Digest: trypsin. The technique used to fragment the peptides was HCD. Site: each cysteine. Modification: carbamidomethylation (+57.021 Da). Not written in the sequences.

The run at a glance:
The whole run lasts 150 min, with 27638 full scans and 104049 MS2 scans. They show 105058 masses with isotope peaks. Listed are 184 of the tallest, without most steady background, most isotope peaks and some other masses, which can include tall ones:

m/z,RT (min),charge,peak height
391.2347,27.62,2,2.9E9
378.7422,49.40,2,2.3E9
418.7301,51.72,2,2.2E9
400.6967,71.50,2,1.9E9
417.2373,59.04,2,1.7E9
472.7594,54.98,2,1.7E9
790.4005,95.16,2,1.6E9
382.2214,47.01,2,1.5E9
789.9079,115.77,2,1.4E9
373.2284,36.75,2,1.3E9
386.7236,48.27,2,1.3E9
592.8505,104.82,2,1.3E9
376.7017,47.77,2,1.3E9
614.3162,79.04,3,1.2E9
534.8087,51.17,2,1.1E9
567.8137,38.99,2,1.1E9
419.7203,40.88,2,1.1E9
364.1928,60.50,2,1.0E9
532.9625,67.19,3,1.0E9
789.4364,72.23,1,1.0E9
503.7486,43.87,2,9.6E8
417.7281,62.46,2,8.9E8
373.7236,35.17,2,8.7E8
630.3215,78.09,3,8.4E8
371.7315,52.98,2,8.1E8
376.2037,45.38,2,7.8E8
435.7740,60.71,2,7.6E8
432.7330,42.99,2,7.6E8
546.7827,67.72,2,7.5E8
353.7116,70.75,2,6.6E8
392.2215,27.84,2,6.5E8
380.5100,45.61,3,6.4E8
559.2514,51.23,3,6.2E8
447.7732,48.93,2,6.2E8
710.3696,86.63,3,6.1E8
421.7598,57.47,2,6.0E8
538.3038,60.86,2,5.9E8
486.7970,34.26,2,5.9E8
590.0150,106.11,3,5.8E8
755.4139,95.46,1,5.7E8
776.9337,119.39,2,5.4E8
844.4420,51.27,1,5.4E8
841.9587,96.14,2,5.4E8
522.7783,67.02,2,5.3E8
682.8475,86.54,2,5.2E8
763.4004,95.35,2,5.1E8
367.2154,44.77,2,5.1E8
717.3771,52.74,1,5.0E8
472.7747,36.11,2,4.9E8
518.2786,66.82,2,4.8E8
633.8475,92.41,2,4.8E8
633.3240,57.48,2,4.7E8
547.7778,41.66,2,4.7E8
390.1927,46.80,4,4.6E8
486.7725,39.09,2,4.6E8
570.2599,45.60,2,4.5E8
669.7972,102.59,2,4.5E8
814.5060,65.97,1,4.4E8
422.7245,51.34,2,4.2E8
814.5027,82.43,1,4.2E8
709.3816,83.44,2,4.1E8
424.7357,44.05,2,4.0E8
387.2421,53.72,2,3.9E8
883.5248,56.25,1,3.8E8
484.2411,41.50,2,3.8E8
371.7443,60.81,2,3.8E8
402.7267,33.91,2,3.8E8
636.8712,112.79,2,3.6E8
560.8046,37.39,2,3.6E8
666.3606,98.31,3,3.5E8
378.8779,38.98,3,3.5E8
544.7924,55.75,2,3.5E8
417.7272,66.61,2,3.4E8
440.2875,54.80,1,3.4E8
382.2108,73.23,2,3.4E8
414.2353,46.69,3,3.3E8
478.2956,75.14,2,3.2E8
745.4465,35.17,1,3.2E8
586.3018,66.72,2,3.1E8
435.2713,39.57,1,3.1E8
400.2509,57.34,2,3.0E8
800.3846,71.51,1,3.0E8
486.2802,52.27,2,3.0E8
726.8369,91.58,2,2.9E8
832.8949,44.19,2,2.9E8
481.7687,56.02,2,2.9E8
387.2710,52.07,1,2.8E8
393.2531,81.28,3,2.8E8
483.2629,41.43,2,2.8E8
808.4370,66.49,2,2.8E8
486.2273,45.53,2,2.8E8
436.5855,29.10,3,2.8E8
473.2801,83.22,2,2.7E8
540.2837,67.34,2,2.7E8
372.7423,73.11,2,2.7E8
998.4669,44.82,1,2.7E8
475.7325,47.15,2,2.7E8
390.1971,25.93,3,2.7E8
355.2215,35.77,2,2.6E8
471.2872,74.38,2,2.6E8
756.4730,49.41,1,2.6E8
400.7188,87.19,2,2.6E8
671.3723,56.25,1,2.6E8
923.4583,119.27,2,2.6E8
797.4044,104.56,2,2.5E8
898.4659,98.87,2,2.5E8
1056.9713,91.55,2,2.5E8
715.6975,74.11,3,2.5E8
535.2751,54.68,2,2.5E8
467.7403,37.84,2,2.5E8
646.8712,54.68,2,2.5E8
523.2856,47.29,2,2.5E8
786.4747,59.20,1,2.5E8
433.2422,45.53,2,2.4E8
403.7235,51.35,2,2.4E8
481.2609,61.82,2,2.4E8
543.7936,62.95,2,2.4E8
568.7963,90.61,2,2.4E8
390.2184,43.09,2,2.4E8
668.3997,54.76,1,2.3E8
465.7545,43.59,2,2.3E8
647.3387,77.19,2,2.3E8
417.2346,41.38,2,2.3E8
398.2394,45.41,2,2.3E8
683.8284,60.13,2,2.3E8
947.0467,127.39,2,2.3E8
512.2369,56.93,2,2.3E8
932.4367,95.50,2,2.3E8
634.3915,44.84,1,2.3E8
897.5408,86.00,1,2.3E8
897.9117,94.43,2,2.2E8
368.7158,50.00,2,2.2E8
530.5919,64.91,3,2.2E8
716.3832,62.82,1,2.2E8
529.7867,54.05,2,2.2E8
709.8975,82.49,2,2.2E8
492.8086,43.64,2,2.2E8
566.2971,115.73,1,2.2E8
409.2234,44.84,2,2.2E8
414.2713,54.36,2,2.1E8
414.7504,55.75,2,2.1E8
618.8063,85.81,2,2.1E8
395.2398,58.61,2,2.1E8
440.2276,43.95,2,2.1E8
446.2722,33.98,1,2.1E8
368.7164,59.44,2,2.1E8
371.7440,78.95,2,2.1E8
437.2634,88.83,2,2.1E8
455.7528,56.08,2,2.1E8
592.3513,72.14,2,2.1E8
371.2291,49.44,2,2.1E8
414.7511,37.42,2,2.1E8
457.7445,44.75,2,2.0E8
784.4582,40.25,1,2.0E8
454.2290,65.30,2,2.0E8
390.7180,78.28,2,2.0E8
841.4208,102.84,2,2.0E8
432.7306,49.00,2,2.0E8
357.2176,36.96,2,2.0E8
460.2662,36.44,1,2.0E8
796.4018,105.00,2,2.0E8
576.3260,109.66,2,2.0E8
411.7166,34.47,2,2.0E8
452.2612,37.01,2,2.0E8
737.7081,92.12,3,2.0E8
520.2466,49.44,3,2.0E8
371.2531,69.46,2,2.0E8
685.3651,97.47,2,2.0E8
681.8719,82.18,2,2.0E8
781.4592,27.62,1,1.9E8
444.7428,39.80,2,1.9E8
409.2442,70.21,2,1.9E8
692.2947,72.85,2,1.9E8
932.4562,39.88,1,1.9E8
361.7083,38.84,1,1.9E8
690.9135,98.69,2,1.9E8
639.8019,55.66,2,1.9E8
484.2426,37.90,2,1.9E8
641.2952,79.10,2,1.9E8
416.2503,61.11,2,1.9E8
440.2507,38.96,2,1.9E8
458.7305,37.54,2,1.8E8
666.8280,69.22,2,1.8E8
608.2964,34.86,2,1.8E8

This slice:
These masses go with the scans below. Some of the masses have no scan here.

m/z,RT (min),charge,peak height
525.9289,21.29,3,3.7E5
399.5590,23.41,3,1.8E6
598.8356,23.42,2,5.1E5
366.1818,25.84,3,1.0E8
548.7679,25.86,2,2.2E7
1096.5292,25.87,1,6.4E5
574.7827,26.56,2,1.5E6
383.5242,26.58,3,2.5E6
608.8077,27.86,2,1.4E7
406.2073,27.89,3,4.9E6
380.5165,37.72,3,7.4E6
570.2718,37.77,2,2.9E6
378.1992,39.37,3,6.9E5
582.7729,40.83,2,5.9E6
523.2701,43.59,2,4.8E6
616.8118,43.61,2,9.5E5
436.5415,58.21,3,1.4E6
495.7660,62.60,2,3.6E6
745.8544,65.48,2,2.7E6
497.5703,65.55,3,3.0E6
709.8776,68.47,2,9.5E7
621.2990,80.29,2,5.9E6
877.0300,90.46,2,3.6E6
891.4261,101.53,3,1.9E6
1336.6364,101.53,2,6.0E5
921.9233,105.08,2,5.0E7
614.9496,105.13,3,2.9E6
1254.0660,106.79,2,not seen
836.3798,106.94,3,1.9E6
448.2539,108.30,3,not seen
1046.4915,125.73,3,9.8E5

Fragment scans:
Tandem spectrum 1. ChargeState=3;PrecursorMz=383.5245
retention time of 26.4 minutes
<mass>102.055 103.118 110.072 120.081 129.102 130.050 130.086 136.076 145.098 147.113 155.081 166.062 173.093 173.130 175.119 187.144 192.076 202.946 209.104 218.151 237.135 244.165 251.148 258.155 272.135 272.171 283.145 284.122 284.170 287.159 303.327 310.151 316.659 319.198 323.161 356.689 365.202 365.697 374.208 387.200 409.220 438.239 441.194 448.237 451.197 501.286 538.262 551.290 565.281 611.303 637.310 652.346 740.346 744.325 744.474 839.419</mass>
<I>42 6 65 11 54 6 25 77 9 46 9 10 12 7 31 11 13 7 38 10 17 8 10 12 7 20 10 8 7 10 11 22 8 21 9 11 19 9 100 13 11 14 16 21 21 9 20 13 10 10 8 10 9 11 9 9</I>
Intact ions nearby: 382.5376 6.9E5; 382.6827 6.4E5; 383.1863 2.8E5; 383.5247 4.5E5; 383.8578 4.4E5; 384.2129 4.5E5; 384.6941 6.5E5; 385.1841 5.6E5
Peptide call: TAHVEYETAK [99%]
Ions assigned: 136.076 is Imm-Y, 110.072 is Imm-H, 129.102 is y1-H2O, 147.113 is y1, 102.055 is Imm-E, 130.086 is y1-NH3, 310.151 is b3, 448.237 is y4, 319.198 is y3, 538.262 is b5, 173.093 is b2, 409.220 is b4, 218.151 is y2, 611.303 is y5, 839.419 is y7, 155.081 is b2-H2O, 740.346 is y6, 145.098 is a2

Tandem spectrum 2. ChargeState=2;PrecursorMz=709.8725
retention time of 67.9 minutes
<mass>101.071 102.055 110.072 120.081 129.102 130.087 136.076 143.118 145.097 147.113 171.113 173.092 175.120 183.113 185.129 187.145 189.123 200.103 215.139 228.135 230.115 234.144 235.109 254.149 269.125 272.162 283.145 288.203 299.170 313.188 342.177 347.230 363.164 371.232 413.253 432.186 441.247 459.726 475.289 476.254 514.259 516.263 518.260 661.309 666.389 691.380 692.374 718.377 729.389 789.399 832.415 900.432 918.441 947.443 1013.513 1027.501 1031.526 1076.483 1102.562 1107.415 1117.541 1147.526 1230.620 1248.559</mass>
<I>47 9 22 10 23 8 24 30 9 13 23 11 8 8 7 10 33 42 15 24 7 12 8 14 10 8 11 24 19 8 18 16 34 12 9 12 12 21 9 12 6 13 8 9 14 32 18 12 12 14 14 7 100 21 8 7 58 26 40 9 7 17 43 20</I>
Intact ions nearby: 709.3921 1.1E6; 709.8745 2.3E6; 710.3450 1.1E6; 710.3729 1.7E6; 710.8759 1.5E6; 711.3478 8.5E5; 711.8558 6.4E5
Peptide call: KEITTSEEIAQVA [99%]
Ions assigned: 918.441 is b8, 1031.526 is b9, 101.071 is Imm-Q, 1230.620 is b11, 1102.562 is b10, 189.123 is y2, 171.113 is y2-H2O, 459.726 is b8++, 299.170 is y3-H2O, 789.399 is b7, 516.263 is b9++, 371.232 is b3, 102.055 is Imm-E, 1013.513 is b9-H2O, 313.188 is internal IAQ, 900.432 is b8-H2O

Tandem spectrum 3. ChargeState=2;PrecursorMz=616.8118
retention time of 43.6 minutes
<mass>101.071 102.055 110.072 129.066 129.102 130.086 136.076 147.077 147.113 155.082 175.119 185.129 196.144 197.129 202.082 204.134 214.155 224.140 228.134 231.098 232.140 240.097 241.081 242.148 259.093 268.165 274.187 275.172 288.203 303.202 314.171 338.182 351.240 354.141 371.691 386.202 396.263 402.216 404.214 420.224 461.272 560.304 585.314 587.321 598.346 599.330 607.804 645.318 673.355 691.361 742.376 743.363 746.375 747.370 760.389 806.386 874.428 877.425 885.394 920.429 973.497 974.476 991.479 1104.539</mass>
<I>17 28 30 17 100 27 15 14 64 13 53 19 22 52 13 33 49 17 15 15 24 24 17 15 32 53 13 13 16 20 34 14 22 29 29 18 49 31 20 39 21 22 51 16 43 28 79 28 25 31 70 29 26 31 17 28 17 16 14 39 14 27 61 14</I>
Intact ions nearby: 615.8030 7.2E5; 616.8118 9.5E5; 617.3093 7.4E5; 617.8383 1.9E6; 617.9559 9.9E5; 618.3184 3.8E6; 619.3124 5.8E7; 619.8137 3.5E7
Peptide call: QLANDTENSIK [50%]; QLANDTENSLK [50%]
I/L variants: identical fragment masses.
Ions assigned (top candidate): 129.102 is y1-H2O, 607.804 is prec-H2O++, 147.113 is y1, 991.479 is y9, 214.155 is a2, 920.429 is y8, 691.361 is y6, 806.386 is y7, 102.055 is Imm-E, 130.086 is y1-NH3, 673.355 is y6-H2O, 461.272 is y4, 224.140 is b2-H2O, 101.071 is a1, 242.148 is b2, 1104.539 is y10

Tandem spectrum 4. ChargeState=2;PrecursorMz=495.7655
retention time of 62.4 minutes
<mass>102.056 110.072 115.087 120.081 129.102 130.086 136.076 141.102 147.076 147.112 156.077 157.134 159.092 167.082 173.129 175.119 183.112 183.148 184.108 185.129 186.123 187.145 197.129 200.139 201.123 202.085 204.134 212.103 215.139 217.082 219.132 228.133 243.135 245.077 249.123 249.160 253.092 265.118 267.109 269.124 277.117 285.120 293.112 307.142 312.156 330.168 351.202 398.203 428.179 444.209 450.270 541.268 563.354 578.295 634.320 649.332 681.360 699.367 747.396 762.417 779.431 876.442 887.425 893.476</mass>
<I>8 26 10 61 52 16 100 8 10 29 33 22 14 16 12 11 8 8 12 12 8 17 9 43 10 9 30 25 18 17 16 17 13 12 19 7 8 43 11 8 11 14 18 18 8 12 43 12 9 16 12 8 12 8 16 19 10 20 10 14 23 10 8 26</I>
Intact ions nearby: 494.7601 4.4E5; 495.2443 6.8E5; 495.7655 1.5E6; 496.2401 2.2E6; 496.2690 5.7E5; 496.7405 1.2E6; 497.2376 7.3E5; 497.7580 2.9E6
Peptide call: PNSELVFGK [99%]
Ions assigned: 120.081 is Imm-F, 129.102 is y1-H2O, 351.202 is y3, 204.134 is y2, 147.112 is y1, 893.476 is y8, 212.103 is b2, 779.431 is y7, 444.209 is internal NSEL, 130.086 is y1-NH3, 563.354 is y5, 184.108 is a2, 330.168 is internal SEL, 450.270 is y4, 876.442 is y8-NH3, 428.179 is b4, 102.056 is Imm-E, 312.156 is internal SEL-H2O, 186.123 is y2-H2O, 541.268 is b5

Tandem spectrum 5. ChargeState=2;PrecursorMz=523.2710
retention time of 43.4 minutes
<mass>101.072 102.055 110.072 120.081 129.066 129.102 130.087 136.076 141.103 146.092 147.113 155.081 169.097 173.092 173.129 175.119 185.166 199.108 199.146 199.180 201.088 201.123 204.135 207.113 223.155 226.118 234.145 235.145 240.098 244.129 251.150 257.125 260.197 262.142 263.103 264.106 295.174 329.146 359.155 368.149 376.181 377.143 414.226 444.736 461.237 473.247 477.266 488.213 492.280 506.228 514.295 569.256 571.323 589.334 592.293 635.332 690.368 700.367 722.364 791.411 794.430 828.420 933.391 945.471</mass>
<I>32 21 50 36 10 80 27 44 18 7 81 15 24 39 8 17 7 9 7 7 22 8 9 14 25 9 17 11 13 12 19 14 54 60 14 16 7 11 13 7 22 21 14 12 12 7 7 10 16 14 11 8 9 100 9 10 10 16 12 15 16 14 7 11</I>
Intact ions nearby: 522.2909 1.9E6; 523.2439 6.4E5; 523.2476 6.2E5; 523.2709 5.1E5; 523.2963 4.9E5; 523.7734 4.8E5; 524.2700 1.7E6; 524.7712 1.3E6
Peptide call: AEQQPPTFK [99%]
Ions assigned: 589.334 is y5, 147.113 is y1, 129.102 is y1-H2O, 173.092 is a2, 120.081 is Imm-F, 101.072 is Imm-Q, 130.087 is y1-NH3, 201.088 is b2, 102.055 is Imm-E, 700.367 is y6-NH3, 492.280 is y4, 828.420 is y7-NH3, 414.226 is y7-H2O++, 329.146 is b3, 571.323 is y5-H2O, 295.174 is y5++

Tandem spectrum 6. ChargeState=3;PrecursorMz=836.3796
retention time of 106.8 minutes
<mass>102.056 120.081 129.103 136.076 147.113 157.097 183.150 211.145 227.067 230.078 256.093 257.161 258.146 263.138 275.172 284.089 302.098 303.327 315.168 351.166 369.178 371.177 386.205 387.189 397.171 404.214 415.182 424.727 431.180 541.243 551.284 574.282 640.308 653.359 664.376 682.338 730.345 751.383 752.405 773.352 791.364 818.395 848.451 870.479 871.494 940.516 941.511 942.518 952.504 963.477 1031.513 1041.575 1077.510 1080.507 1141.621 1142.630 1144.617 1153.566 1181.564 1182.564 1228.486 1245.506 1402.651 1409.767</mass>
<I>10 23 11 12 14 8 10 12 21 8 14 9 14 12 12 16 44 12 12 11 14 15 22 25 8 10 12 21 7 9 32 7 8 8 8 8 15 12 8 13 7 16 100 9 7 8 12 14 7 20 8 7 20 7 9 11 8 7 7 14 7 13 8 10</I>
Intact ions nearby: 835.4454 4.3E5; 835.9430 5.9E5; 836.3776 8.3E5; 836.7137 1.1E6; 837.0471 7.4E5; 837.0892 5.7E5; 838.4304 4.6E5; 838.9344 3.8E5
Peptide call: EDGLPLCTSVDNENDPSLFEQK [90%]
Ions assigned: 848.451 is y7, 302.098 is b3, 551.284 is y4, 387.189 is y3-NH3, 120.081 is Imm-F, 386.205 is y3-H2O, 424.727 is y7++, 227.067 is b2-H2O, 963.477 is y8, 1077.510 is y9, 284.089 is b3-H2O, 371.177 is internal PLC, 258.146 is y2-NH3, 147.113 is y1, 415.182 is b4, 211.145 is internal LP, 275.172 is y2, 129.103 is y1-H2O, 183.150 is internal LP-CO, 102.056 is a1, 404.214 is y3, 257.161 is y2-H2O, 230.078 is internal DN, 664.376 is y5, 397.171 is b4-H2O

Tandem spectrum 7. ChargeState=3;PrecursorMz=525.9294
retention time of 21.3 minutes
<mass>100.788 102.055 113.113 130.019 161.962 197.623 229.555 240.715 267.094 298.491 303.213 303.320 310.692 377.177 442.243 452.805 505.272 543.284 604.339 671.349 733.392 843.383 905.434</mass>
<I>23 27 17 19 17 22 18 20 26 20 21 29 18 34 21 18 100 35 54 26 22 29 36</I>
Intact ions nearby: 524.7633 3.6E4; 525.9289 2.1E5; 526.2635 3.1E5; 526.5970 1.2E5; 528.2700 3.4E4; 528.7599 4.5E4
Peptide call: RPSTTQGDEVSDRK [99%]
Ions assigned: 505.272 is y4, 604.339 is y5, 905.434 is y8, 543.284 is b5, 843.383 is b8, 102.055 is Imm-E, 671.349 is b6, 733.392 is y6, 303.213 is y2, 442.243 is b4

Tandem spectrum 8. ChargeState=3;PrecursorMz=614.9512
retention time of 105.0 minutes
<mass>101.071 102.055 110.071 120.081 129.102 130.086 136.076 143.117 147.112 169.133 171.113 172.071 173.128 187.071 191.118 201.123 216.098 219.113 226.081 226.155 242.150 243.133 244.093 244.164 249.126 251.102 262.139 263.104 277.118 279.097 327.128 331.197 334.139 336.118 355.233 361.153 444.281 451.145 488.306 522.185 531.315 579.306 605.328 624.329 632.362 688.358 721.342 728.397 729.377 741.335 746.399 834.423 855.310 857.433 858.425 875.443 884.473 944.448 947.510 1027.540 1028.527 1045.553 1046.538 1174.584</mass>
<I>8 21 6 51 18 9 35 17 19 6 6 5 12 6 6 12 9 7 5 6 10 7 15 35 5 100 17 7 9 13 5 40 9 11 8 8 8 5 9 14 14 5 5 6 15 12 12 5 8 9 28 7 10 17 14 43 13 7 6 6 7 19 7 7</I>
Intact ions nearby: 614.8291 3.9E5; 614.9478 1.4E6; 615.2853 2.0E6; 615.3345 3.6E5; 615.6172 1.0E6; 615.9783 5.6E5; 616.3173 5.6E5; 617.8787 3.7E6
Peptide call: DYGDAFEGIENTSLSPK [99%]
Ions assigned: 251.102 is a2, 120.081 is Imm-F, 875.443 is y8, 331.197 is y3, 244.164 is y2, 136.076 is Imm-Y, 746.399 is y7, 102.055 is Imm-E, 147.112 is y1, 1045.553 is y10, 129.102 is y1-H2O, 857.433 is y8-H2O, 143.117 is internal GI-CO, 244.093 is internal EN, 632.362 is y6, 522.185 is b5, 531.315 is y5, 858.425 is y8-NH3, 279.097 is b2, 173.128 is internal SL-CO, 201.123 is internal SL, 336.118 is b3, 855.310 is b8, 130.086 is y1-NH3, 216.098 is internal NT, 334.139 is internal DAF, 277.118 is internal FE, 444.281 is y4, 729.377 is y7-NH3, 243.133 is internal IE, 219.113 is internal AF, 1028.527 is y10-NH3, 1174.584 is y11, 226.155 is y2-H2O, 1027.540 is y10-H2O, 171.113 is internal GI, 187.071 is internal DA, 191.118 is internal AF-CO, 226.081 is internal EN-H2O, 728.397 is y7-H2O, 451.145 is b4

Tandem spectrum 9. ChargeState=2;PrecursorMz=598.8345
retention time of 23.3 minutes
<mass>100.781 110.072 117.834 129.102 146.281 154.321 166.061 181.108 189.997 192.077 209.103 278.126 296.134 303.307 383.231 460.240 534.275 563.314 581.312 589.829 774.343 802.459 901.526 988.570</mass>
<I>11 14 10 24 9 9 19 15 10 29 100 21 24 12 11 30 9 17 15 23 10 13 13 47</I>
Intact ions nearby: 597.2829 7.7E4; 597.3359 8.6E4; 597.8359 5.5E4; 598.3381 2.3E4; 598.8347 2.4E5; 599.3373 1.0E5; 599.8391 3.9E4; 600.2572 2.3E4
Peptide call: AHSVTIKPSEK [99%]
Ions assigned: 209.103 is b2, 988.570 is y9, 460.240 is y4, 129.102 is y1-H2O, 296.134 is b3, 589.829 is prec-H2O++, 278.126 is b3-H2O, 563.314 is y10++, 181.108 is a2, 110.072 is Imm-H, 802.459 is y7, 901.526 is y8

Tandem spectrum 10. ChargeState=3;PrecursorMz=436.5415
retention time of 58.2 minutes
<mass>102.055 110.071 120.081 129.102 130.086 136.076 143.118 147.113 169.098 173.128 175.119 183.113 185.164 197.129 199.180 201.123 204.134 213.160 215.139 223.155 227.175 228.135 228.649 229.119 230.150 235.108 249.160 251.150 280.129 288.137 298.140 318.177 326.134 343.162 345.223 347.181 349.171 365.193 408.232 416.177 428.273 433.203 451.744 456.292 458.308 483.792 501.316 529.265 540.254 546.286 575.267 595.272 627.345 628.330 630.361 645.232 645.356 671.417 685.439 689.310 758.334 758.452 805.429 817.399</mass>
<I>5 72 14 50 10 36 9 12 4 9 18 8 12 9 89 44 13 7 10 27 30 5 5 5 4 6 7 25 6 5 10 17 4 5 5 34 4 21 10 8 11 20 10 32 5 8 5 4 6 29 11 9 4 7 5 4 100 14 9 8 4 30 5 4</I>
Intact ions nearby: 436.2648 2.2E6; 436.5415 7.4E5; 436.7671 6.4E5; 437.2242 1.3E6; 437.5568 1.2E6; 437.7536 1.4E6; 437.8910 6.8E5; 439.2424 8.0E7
Peptide call: DLDFKNPESDK [90%]
Ions assigned: 129.102 is y1-H2O, 201.123 is a2, 120.081 is Imm-F, 147.113 is y1, 575.267 is y5, 130.086 is y1-NH3, 689.310 is y6, 540.254 is y9++, 288.137 is y5++, 102.055 is Imm-E, 229.119 is b2, 817.399 is y7, 326.134 is b3-H2O, 349.171 is y3

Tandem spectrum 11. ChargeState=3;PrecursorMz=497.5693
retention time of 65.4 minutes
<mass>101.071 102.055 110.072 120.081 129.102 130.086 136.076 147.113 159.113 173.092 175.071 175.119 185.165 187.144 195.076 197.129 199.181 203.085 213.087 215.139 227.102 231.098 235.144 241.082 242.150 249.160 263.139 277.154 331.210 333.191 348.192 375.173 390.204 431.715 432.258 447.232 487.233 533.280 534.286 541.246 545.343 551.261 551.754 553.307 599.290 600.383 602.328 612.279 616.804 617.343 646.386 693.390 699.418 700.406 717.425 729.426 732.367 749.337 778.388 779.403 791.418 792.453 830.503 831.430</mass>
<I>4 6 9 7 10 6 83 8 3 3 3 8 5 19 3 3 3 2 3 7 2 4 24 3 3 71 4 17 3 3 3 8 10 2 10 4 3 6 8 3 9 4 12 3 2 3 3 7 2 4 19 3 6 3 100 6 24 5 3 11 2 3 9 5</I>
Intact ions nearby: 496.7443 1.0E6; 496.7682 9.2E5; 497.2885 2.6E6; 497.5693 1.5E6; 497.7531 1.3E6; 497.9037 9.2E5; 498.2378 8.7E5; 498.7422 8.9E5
Peptide call: EELQEIHAFSCK [90%]
Ions assigned: 551.754 is y9-NH3++, 129.102 is y1-H2O, 110.072 is Imm-H, 147.113 is y1, 375.173 is y6++, 612.279 is y5, 120.081 is Imm-F, 102.055 is a1, 130.086 is y1-NH3, 749.337 is y6, 551.261 is y9-H2O++, 101.071 is Imm-Q, 231.098 is a2, 541.246 is y4, 487.233 is y8-H2O++, 241.082 is b2-H2O, 431.715 is y7++, 616.804 is y10++

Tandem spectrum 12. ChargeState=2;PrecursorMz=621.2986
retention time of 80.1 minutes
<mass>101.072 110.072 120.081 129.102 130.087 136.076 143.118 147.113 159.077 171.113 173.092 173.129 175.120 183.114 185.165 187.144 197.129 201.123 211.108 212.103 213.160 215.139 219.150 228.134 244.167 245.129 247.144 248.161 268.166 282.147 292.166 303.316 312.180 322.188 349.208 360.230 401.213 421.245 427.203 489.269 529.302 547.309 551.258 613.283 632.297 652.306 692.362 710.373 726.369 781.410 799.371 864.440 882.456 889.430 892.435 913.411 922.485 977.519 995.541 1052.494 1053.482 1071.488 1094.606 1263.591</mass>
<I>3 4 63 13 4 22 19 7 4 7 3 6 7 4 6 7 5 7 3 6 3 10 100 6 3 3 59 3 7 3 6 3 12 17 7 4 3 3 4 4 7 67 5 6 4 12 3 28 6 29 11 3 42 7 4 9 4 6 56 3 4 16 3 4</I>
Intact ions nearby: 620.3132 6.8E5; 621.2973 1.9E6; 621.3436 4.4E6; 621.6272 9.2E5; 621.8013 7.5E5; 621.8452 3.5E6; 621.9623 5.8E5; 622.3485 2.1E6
Peptide call: GIGTNFTNDFR [98%]
Ions assigned: 120.081 is Imm-F, 143.118 is a2, 322.188 is y2, 1071.488 is y9, 652.306 is y5, 799.371 is y6, 913.411 is y7, 175.120 is y1, 171.113 is b2, 228.134 is b3, 551.258 is y4, 1053.482 is y9-H2O

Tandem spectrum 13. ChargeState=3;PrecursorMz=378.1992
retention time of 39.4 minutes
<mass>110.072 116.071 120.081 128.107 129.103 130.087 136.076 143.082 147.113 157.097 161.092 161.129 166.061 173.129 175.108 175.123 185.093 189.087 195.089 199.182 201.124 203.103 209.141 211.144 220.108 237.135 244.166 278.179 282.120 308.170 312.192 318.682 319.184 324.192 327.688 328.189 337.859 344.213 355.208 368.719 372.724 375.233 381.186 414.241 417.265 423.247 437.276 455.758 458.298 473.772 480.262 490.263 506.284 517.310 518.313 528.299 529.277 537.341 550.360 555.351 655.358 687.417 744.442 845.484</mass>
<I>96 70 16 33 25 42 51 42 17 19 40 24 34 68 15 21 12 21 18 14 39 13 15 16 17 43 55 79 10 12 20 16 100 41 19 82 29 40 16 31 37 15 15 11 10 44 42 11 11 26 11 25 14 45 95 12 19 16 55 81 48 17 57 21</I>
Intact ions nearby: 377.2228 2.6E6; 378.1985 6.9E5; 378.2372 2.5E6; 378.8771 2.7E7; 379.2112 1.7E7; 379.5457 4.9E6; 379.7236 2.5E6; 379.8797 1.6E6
Peptide call: KDFSHTGRGK [30%]; another sequence or form [70%]
Ions assigned: 319.184 is y6-H2O++, 110.072 is Imm-H, 518.313 is y5, 328.189 is y6++, 655.358 is y6, 130.087 is y1-NH3, 129.103 is y1-H2O, 147.113 is y1, 120.081 is Imm-F, 417.265 is y4

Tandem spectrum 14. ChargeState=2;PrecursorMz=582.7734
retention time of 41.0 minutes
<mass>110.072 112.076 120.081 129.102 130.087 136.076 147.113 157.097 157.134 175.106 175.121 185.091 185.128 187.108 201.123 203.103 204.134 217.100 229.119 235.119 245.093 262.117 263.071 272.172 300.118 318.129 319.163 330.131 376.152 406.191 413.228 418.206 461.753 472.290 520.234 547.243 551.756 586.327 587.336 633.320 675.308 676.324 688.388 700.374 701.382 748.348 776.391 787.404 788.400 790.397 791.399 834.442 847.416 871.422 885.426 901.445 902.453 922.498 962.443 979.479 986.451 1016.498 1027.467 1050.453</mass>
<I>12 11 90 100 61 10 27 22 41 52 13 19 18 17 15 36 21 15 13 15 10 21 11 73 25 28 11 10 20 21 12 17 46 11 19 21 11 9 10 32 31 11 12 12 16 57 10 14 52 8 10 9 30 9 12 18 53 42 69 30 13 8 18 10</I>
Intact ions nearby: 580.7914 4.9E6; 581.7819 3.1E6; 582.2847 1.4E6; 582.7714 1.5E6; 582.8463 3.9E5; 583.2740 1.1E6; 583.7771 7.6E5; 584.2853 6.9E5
Peptide call: TTDVDLNSDGK [99%]
Ions assigned: 129.102 is y1-H2O, 962.443 is y9, 130.087 is y1-NH3, 748.348 is y7, 175.106 is a2, 203.103 is b2, 633.320 is y6, 847.416 is y8, 318.129 is b3, 147.113 is y1, 300.118 is b3-H2O, 406.191 is y4, 204.134 is y2, 185.091 is b2-H2O, 520.234 is y5, 187.108 is y2-NH3, 319.163 is y3, 330.131 is internal DVD

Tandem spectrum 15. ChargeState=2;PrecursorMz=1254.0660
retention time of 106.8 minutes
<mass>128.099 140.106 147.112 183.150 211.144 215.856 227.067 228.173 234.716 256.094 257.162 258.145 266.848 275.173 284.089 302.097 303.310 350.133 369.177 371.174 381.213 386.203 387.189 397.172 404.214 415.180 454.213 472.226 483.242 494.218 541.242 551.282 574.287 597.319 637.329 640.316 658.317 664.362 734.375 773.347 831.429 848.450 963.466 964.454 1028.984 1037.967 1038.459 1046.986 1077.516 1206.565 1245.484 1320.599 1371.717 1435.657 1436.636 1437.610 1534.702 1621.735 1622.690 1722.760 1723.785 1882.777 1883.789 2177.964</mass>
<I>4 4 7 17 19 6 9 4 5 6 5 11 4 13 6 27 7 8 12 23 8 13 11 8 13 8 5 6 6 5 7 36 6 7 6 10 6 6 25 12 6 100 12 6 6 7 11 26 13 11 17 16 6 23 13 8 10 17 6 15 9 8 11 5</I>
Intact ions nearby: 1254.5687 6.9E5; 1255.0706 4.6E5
Same neutral mass as scan 6, in a different charge state and at about the same time. Recurring here: that scan's y1, y2, y3, y4, y5, y7, y8 and y9.
Peptide call: EDGLPLCTSVDNENDPSLFEQK [99%]
Ions assigned: 848.450 is y7, 551.282 is y4, 302.097 is b3, 1046.986 is y18++, 734.375 is y6-NH3, 371.174 is internal PLC, 1435.657 is y12, 211.144 is internal LP, 1621.735 is y14, 183.150 is internal LP-CO, 1320.599 is y11, 1722.760 is y15, 1077.516 is y9, 404.214 is y3, 275.173 is y2, 386.203 is y3-H2O, 963.466 is y8, 258.145 is y2-NH3, 1206.565 is y10, 1038.459 is y18-NH3++, 1883.789 is y16 M+1, 387.189 is y3-NH3, 1534.702 is y13, 227.067 is b2-H2O, 397.172 is b4-H2O, 415.180 is b4, 1882.777 is y16, 1037.967 is y18-H2O++, 147.112 is y1, 574.287 is internal PSLFE, 664.362 is y5, 284.089 is b3-H2O, 658.317 is internal PLCTSV, 831.429 is y7-NH3, 494.218 is b5-H2O, 257.162 is y2-H2O

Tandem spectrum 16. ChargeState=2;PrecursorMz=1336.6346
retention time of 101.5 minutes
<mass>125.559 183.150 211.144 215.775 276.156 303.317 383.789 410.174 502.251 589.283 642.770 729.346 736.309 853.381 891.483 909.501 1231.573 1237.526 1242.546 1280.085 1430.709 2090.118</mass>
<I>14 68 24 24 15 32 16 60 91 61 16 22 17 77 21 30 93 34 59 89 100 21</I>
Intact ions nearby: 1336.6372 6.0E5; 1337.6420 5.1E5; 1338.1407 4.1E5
Peptide call: LPPPTNEESYNPPEEYLLSPEEK [90%]
Ions assigned: 1430.709 is y12, 1231.573 is y21++, 502.251 is y4, 1280.085 is y22++, 183.150 is a2, 589.283 is y5, 1242.546 is b11, 211.144 is b2, 729.346 is internal PPEEYL, 276.156 is y2

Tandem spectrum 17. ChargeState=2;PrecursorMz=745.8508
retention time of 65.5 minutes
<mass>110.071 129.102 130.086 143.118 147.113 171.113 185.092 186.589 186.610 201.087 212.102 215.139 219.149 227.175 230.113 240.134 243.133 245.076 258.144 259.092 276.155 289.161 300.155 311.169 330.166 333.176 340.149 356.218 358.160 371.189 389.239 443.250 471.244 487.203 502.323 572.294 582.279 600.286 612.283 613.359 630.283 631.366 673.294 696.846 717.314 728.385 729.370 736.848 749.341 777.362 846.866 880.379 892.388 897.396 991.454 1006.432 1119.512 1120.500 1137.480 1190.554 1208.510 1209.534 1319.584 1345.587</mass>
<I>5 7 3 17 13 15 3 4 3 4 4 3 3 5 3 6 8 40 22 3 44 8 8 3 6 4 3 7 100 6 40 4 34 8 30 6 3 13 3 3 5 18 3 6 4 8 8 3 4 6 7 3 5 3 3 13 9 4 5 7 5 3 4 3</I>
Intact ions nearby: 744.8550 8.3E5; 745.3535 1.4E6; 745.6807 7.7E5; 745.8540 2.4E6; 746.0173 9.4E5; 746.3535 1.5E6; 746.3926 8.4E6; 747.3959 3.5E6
The same neutral mass as scan 11, at another charge and at about the same time. Shared peaks include scan 11's y1, y5 and y6.
Peptide call: EELQEIHAFSCK [80%]; another sequence or form [20%]
Ions assigned: 147.113 is y1, 1119.512 is y9, 129.102 is y1-H2O, 110.071 is Imm-H, 749.341 is y6, 130.086 is y1-NH3, 736.848 is prec-H2O++, 612.283 is y5, 991.454 is y8, 259.092 is b2
Probable co-eluting peptide: QTVLTPSYHAEQYSPEDNR [z=3] - 230.113 is b2, 289.161 is y2, 630.283 is y5, 717.314 is y6, 880.379 is y7, 1137.480 is y9, 1208.510 is y10

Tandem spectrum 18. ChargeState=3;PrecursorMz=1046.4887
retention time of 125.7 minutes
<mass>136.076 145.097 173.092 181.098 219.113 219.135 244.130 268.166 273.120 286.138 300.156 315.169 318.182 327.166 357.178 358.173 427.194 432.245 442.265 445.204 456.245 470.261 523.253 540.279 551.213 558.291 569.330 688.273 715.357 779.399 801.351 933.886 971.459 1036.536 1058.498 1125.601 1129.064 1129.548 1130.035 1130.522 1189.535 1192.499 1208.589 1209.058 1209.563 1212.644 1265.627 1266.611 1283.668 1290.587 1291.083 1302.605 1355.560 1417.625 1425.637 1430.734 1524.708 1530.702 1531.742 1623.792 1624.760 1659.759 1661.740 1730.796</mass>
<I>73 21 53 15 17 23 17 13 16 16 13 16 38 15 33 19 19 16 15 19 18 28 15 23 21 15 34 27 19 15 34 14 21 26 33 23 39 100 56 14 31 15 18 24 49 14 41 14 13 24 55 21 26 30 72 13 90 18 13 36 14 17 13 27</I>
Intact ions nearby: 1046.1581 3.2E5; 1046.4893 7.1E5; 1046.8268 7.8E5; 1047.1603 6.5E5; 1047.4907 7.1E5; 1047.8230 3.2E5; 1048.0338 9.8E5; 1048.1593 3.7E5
Peptide call: TAANSIYCPTQTVAELDLMSGILHCEDK [99%]
Ions assigned: 136.076 is Imm-Y, 1291.083 is y22++ M+1, 173.092 is b2, 1209.563 is y21++ M+1, 1129.064 is y20++, 801.351 is y6, 1058.498 is y9, 1189.535 is y10, 1417.625 is y12, 688.273 is y5, 1730.796 is y15, 1290.587 is y22++, 1209.058 is y21++, 540.279 is b6-H2O, 551.213 is y4, 971.459 is y8, 145.097 is a2, 1302.605 is y11, 427.194 is b5-H2O, 445.204 is b5, 358.173 is b4, 1530.702 is y13, 1659.759 is y14, 244.130 is b3, 273.120 is internal ANS, 327.166 is internal PTQ, 558.291 is b6, 300.156 is internal VAE

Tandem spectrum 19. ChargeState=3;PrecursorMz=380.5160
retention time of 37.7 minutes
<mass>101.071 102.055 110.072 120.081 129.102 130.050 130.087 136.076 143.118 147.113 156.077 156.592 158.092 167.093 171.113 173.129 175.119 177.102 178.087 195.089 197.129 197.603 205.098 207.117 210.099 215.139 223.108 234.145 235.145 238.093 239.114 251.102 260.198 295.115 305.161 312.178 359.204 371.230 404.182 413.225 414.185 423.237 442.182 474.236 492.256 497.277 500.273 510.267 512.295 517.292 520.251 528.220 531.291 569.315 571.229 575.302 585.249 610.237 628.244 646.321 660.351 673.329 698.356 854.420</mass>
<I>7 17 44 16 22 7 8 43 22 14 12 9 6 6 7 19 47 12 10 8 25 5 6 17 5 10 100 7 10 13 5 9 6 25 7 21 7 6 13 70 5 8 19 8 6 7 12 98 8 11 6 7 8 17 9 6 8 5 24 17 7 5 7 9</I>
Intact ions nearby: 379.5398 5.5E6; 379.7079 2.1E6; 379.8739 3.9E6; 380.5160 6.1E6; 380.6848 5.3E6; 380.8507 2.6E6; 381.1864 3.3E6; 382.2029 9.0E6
Peptide call: (+43.01)-GHGFEGVTHR [90%]
Ions assigned: 413.225 is y3, 175.119 is y1, 110.072 is Imm-H, 295.115 is b3, 628.244 is b6, 312.178 is y2, 442.182 is b4, 207.117 is y3++, 102.055 is Imm-E, 569.315 is y5, 120.081 is Imm-F, 238.093 is b2, 156.592 is y2++, 571.229 is b5, 512.295 is y4, 698.356 is y6, 158.092 is y1-NH3, 210.099 is a2, 414.185 is a4, 610.237 is b6-H2O

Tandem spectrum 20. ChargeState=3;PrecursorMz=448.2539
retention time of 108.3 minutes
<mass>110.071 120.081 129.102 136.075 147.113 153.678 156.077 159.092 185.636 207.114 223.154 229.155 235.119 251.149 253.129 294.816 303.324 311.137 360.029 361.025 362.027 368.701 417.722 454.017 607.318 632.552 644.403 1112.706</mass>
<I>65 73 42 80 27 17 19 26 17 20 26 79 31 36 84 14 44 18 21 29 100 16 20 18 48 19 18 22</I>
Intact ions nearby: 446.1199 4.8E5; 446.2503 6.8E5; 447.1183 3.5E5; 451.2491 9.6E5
Peptide call: unidentified

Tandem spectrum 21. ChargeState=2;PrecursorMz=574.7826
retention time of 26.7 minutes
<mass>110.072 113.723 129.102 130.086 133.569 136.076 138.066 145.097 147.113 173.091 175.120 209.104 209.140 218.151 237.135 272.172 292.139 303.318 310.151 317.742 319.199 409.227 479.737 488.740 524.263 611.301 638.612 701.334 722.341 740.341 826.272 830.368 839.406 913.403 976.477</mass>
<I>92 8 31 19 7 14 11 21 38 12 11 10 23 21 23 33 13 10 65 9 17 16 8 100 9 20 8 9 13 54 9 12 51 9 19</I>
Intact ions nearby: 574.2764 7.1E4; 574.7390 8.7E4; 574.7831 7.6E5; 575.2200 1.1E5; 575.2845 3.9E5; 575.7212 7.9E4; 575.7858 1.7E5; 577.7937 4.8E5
Same neutral mass as scan 1, at another charge and at about the same time. The peaks in common include that scan's b3, b4, y1, y2, y3, y5, y6 and y7.
Peptide call: TAHVEYETAK [99%]
Ions assigned: 488.740 is y8++, 110.072 is Imm-H, 310.151 is b3, 740.341 is y6, 839.406 is y7, 147.113 is y1, 129.102 is y1-H2O, 209.140 is internal HV-CO, 237.135 is internal HV, 145.097 is a2, 218.151 is y2, 611.301 is y5, 976.477 is y8, 130.086 is y1-NH3, 319.199 is y3, 409.227 is b4, 136.076 is Imm-Y, 292.139 is b3-H2O, 722.341 is y6-H2O, 173.091 is b2, 830.368 is b7, 209.104 is internal AH, 913.403 is b8-H2O, 701.334 is b6, 524.263 is y9++, 479.737 is y8-H2O++

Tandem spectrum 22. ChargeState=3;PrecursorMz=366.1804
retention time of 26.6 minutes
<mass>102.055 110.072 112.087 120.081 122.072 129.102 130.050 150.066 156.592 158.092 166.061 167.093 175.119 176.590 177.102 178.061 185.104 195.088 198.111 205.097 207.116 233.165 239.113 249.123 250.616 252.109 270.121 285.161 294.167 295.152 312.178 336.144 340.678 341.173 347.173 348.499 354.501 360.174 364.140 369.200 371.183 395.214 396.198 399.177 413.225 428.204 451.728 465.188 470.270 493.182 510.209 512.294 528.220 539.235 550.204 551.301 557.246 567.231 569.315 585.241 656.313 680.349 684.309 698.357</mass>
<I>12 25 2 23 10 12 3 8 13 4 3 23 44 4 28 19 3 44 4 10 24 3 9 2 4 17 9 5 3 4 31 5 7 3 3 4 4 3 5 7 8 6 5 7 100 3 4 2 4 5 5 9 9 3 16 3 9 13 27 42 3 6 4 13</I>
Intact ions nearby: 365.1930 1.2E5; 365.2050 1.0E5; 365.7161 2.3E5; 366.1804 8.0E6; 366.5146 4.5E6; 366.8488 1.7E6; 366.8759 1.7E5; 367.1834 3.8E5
Relative to scan 19, this peptide measures about 43.01 Da lighter. The peaks in common include scan 19's y1, y2, y2++, y3, y3++, y4, y5 and y6. Shifted by that mass: that scan's b2 to 195.088, b3 to 252.109, b4 to 399.177, b5 to 528.220, b6 to 585.241.
Peptide call: GHGFEGVTHR [99%]
Ions assigned: 413.225 is y3, 195.088 is b2, 175.119 is y1, 585.241 is b6, 312.178 is y2, 177.102 is internal GF-CO, 569.315 is y5, 110.072 is Imm-H, 207.116 is y3++, 120.081 is Imm-F, 167.093 is a2, 252.109 is b3, 156.592 is y2++, 698.357 is y6, 567.231 is b6-H2O, 102.055 is Imm-E, 205.097 is internal GF, 557.246 is a6, 239.113 is internal TH, 528.220 is b5, 512.294 is y4, 371.183 is a4, 399.177 is b4, 340.678 is y6-H2O++, 680.349 is y6-H2O, 395.214 is y3-H2O, 396.198 is y3-NH3, 510.209 is b5-H2O, 285.161 is y5++, 295.152 is y2-NH3, 198.111 is y3-H2O++, 158.092 is y1-NH3, 684.309 is b7, 451.728 is y8++, 656.313 is a7, 294.167 is y2-H2O, 360.174 is prec-H2O+++, 551.301 is y5-H2O, 347.173 is y9+++, 112.087 is Imm-R-NH3

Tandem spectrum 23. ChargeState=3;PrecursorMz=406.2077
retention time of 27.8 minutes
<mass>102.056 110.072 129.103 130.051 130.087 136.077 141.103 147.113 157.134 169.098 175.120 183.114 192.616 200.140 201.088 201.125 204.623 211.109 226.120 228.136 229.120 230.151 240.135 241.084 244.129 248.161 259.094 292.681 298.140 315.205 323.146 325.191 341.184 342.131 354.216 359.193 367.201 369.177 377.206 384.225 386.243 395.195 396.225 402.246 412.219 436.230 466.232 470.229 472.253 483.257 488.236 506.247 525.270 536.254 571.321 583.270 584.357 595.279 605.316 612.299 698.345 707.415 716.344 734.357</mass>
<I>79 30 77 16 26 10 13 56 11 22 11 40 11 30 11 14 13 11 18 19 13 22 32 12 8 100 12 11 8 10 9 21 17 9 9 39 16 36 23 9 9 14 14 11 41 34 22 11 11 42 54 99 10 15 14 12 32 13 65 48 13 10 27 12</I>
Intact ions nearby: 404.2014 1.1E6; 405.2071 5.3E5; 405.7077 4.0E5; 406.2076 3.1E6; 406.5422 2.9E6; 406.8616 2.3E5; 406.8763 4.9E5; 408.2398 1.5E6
Peptide call: DKPAAEVEETK [99%]
Ions assigned: 248.161 is y2, 506.247 is y4, 102.056 is Imm-E, 129.103 is y1-H2O, 605.316 is y5, 147.113 is y1, 488.236 is y4-H2O, 612.299 is b6, 483.257 is b5, 412.219 is b4, 359.193 is y3-H2O, 369.177 is internal PAAE, 240.135 is internal PAA, 716.344 is y6-H2O, 130.087 is y1-NH3, 377.206 is y3, 169.098 is internal PA, 466.232 is b5-NH3, 230.151 is y2-H2O, 226.120 is b2-H2O, 341.184 is b3, 395.195 is b4-NH3, 201.125 is internal EV-CO, 141.103 is internal PA-CO, 595.279 is b6-NH3, 229.120 is internal EV, 734.357 is y6, 259.094 is internal EE, 241.084 is internal EE-H2O, 201.088 is internal AE, 211.109 is internal EV-H2O, 384.225 is a4, 298.140 is b6-NH3++, 244.129 is b2

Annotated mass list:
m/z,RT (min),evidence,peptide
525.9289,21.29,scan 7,RPSTTQGDEVSDRK
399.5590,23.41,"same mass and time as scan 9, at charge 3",AHSVTIKPSEK
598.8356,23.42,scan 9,AHSVTIKPSEK
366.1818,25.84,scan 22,GHGFEGVTHR
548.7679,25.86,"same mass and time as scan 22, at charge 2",GHGFEGVTHR
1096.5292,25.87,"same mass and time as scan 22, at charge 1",GHGFEGVTHR
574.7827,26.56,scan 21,TAHVEYETAK
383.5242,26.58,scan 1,TAHVEYETAK
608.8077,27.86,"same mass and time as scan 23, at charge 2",DKPAAEVEETK
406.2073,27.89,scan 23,DKPAAEVEETK
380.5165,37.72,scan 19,(+43.01)-GHGFEGVTHR
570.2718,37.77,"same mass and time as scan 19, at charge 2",(+43.01)-GHGFEGVTHR
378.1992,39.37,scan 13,KDFSHTGRGK (only a guess)
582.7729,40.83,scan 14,TTDVDLNSDGK
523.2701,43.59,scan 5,AEQQPPTFK
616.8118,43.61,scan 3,QLANDTENSIK (I or L uncertain)
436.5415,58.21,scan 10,DLDFKNPESDK
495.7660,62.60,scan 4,PNSELVFGK
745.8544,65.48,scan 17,EELQEIHAFSCK (uncertain)
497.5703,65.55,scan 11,EELQEIHAFSCK
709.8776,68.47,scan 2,KEITTSEEIAQVA
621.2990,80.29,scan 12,GIGTNFTNDFR
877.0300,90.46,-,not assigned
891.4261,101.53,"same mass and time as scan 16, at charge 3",LPPPTNEESYNPPEEYLLSPEEK
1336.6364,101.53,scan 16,LPPPTNEESYNPPEEYLLSPEEK
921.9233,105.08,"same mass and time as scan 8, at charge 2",DYGDAFEGIENTSLSPK
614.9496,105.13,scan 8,DYGDAFEGIENTSLSPK
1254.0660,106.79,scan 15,EDGLPLCTSVDNENDPSLFEQK
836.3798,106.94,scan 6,EDGLPLCTSVDNENDPSLFEQK
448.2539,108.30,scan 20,not assigned
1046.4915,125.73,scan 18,TAANSIYCPTQTVAELDLMSGILHCEDK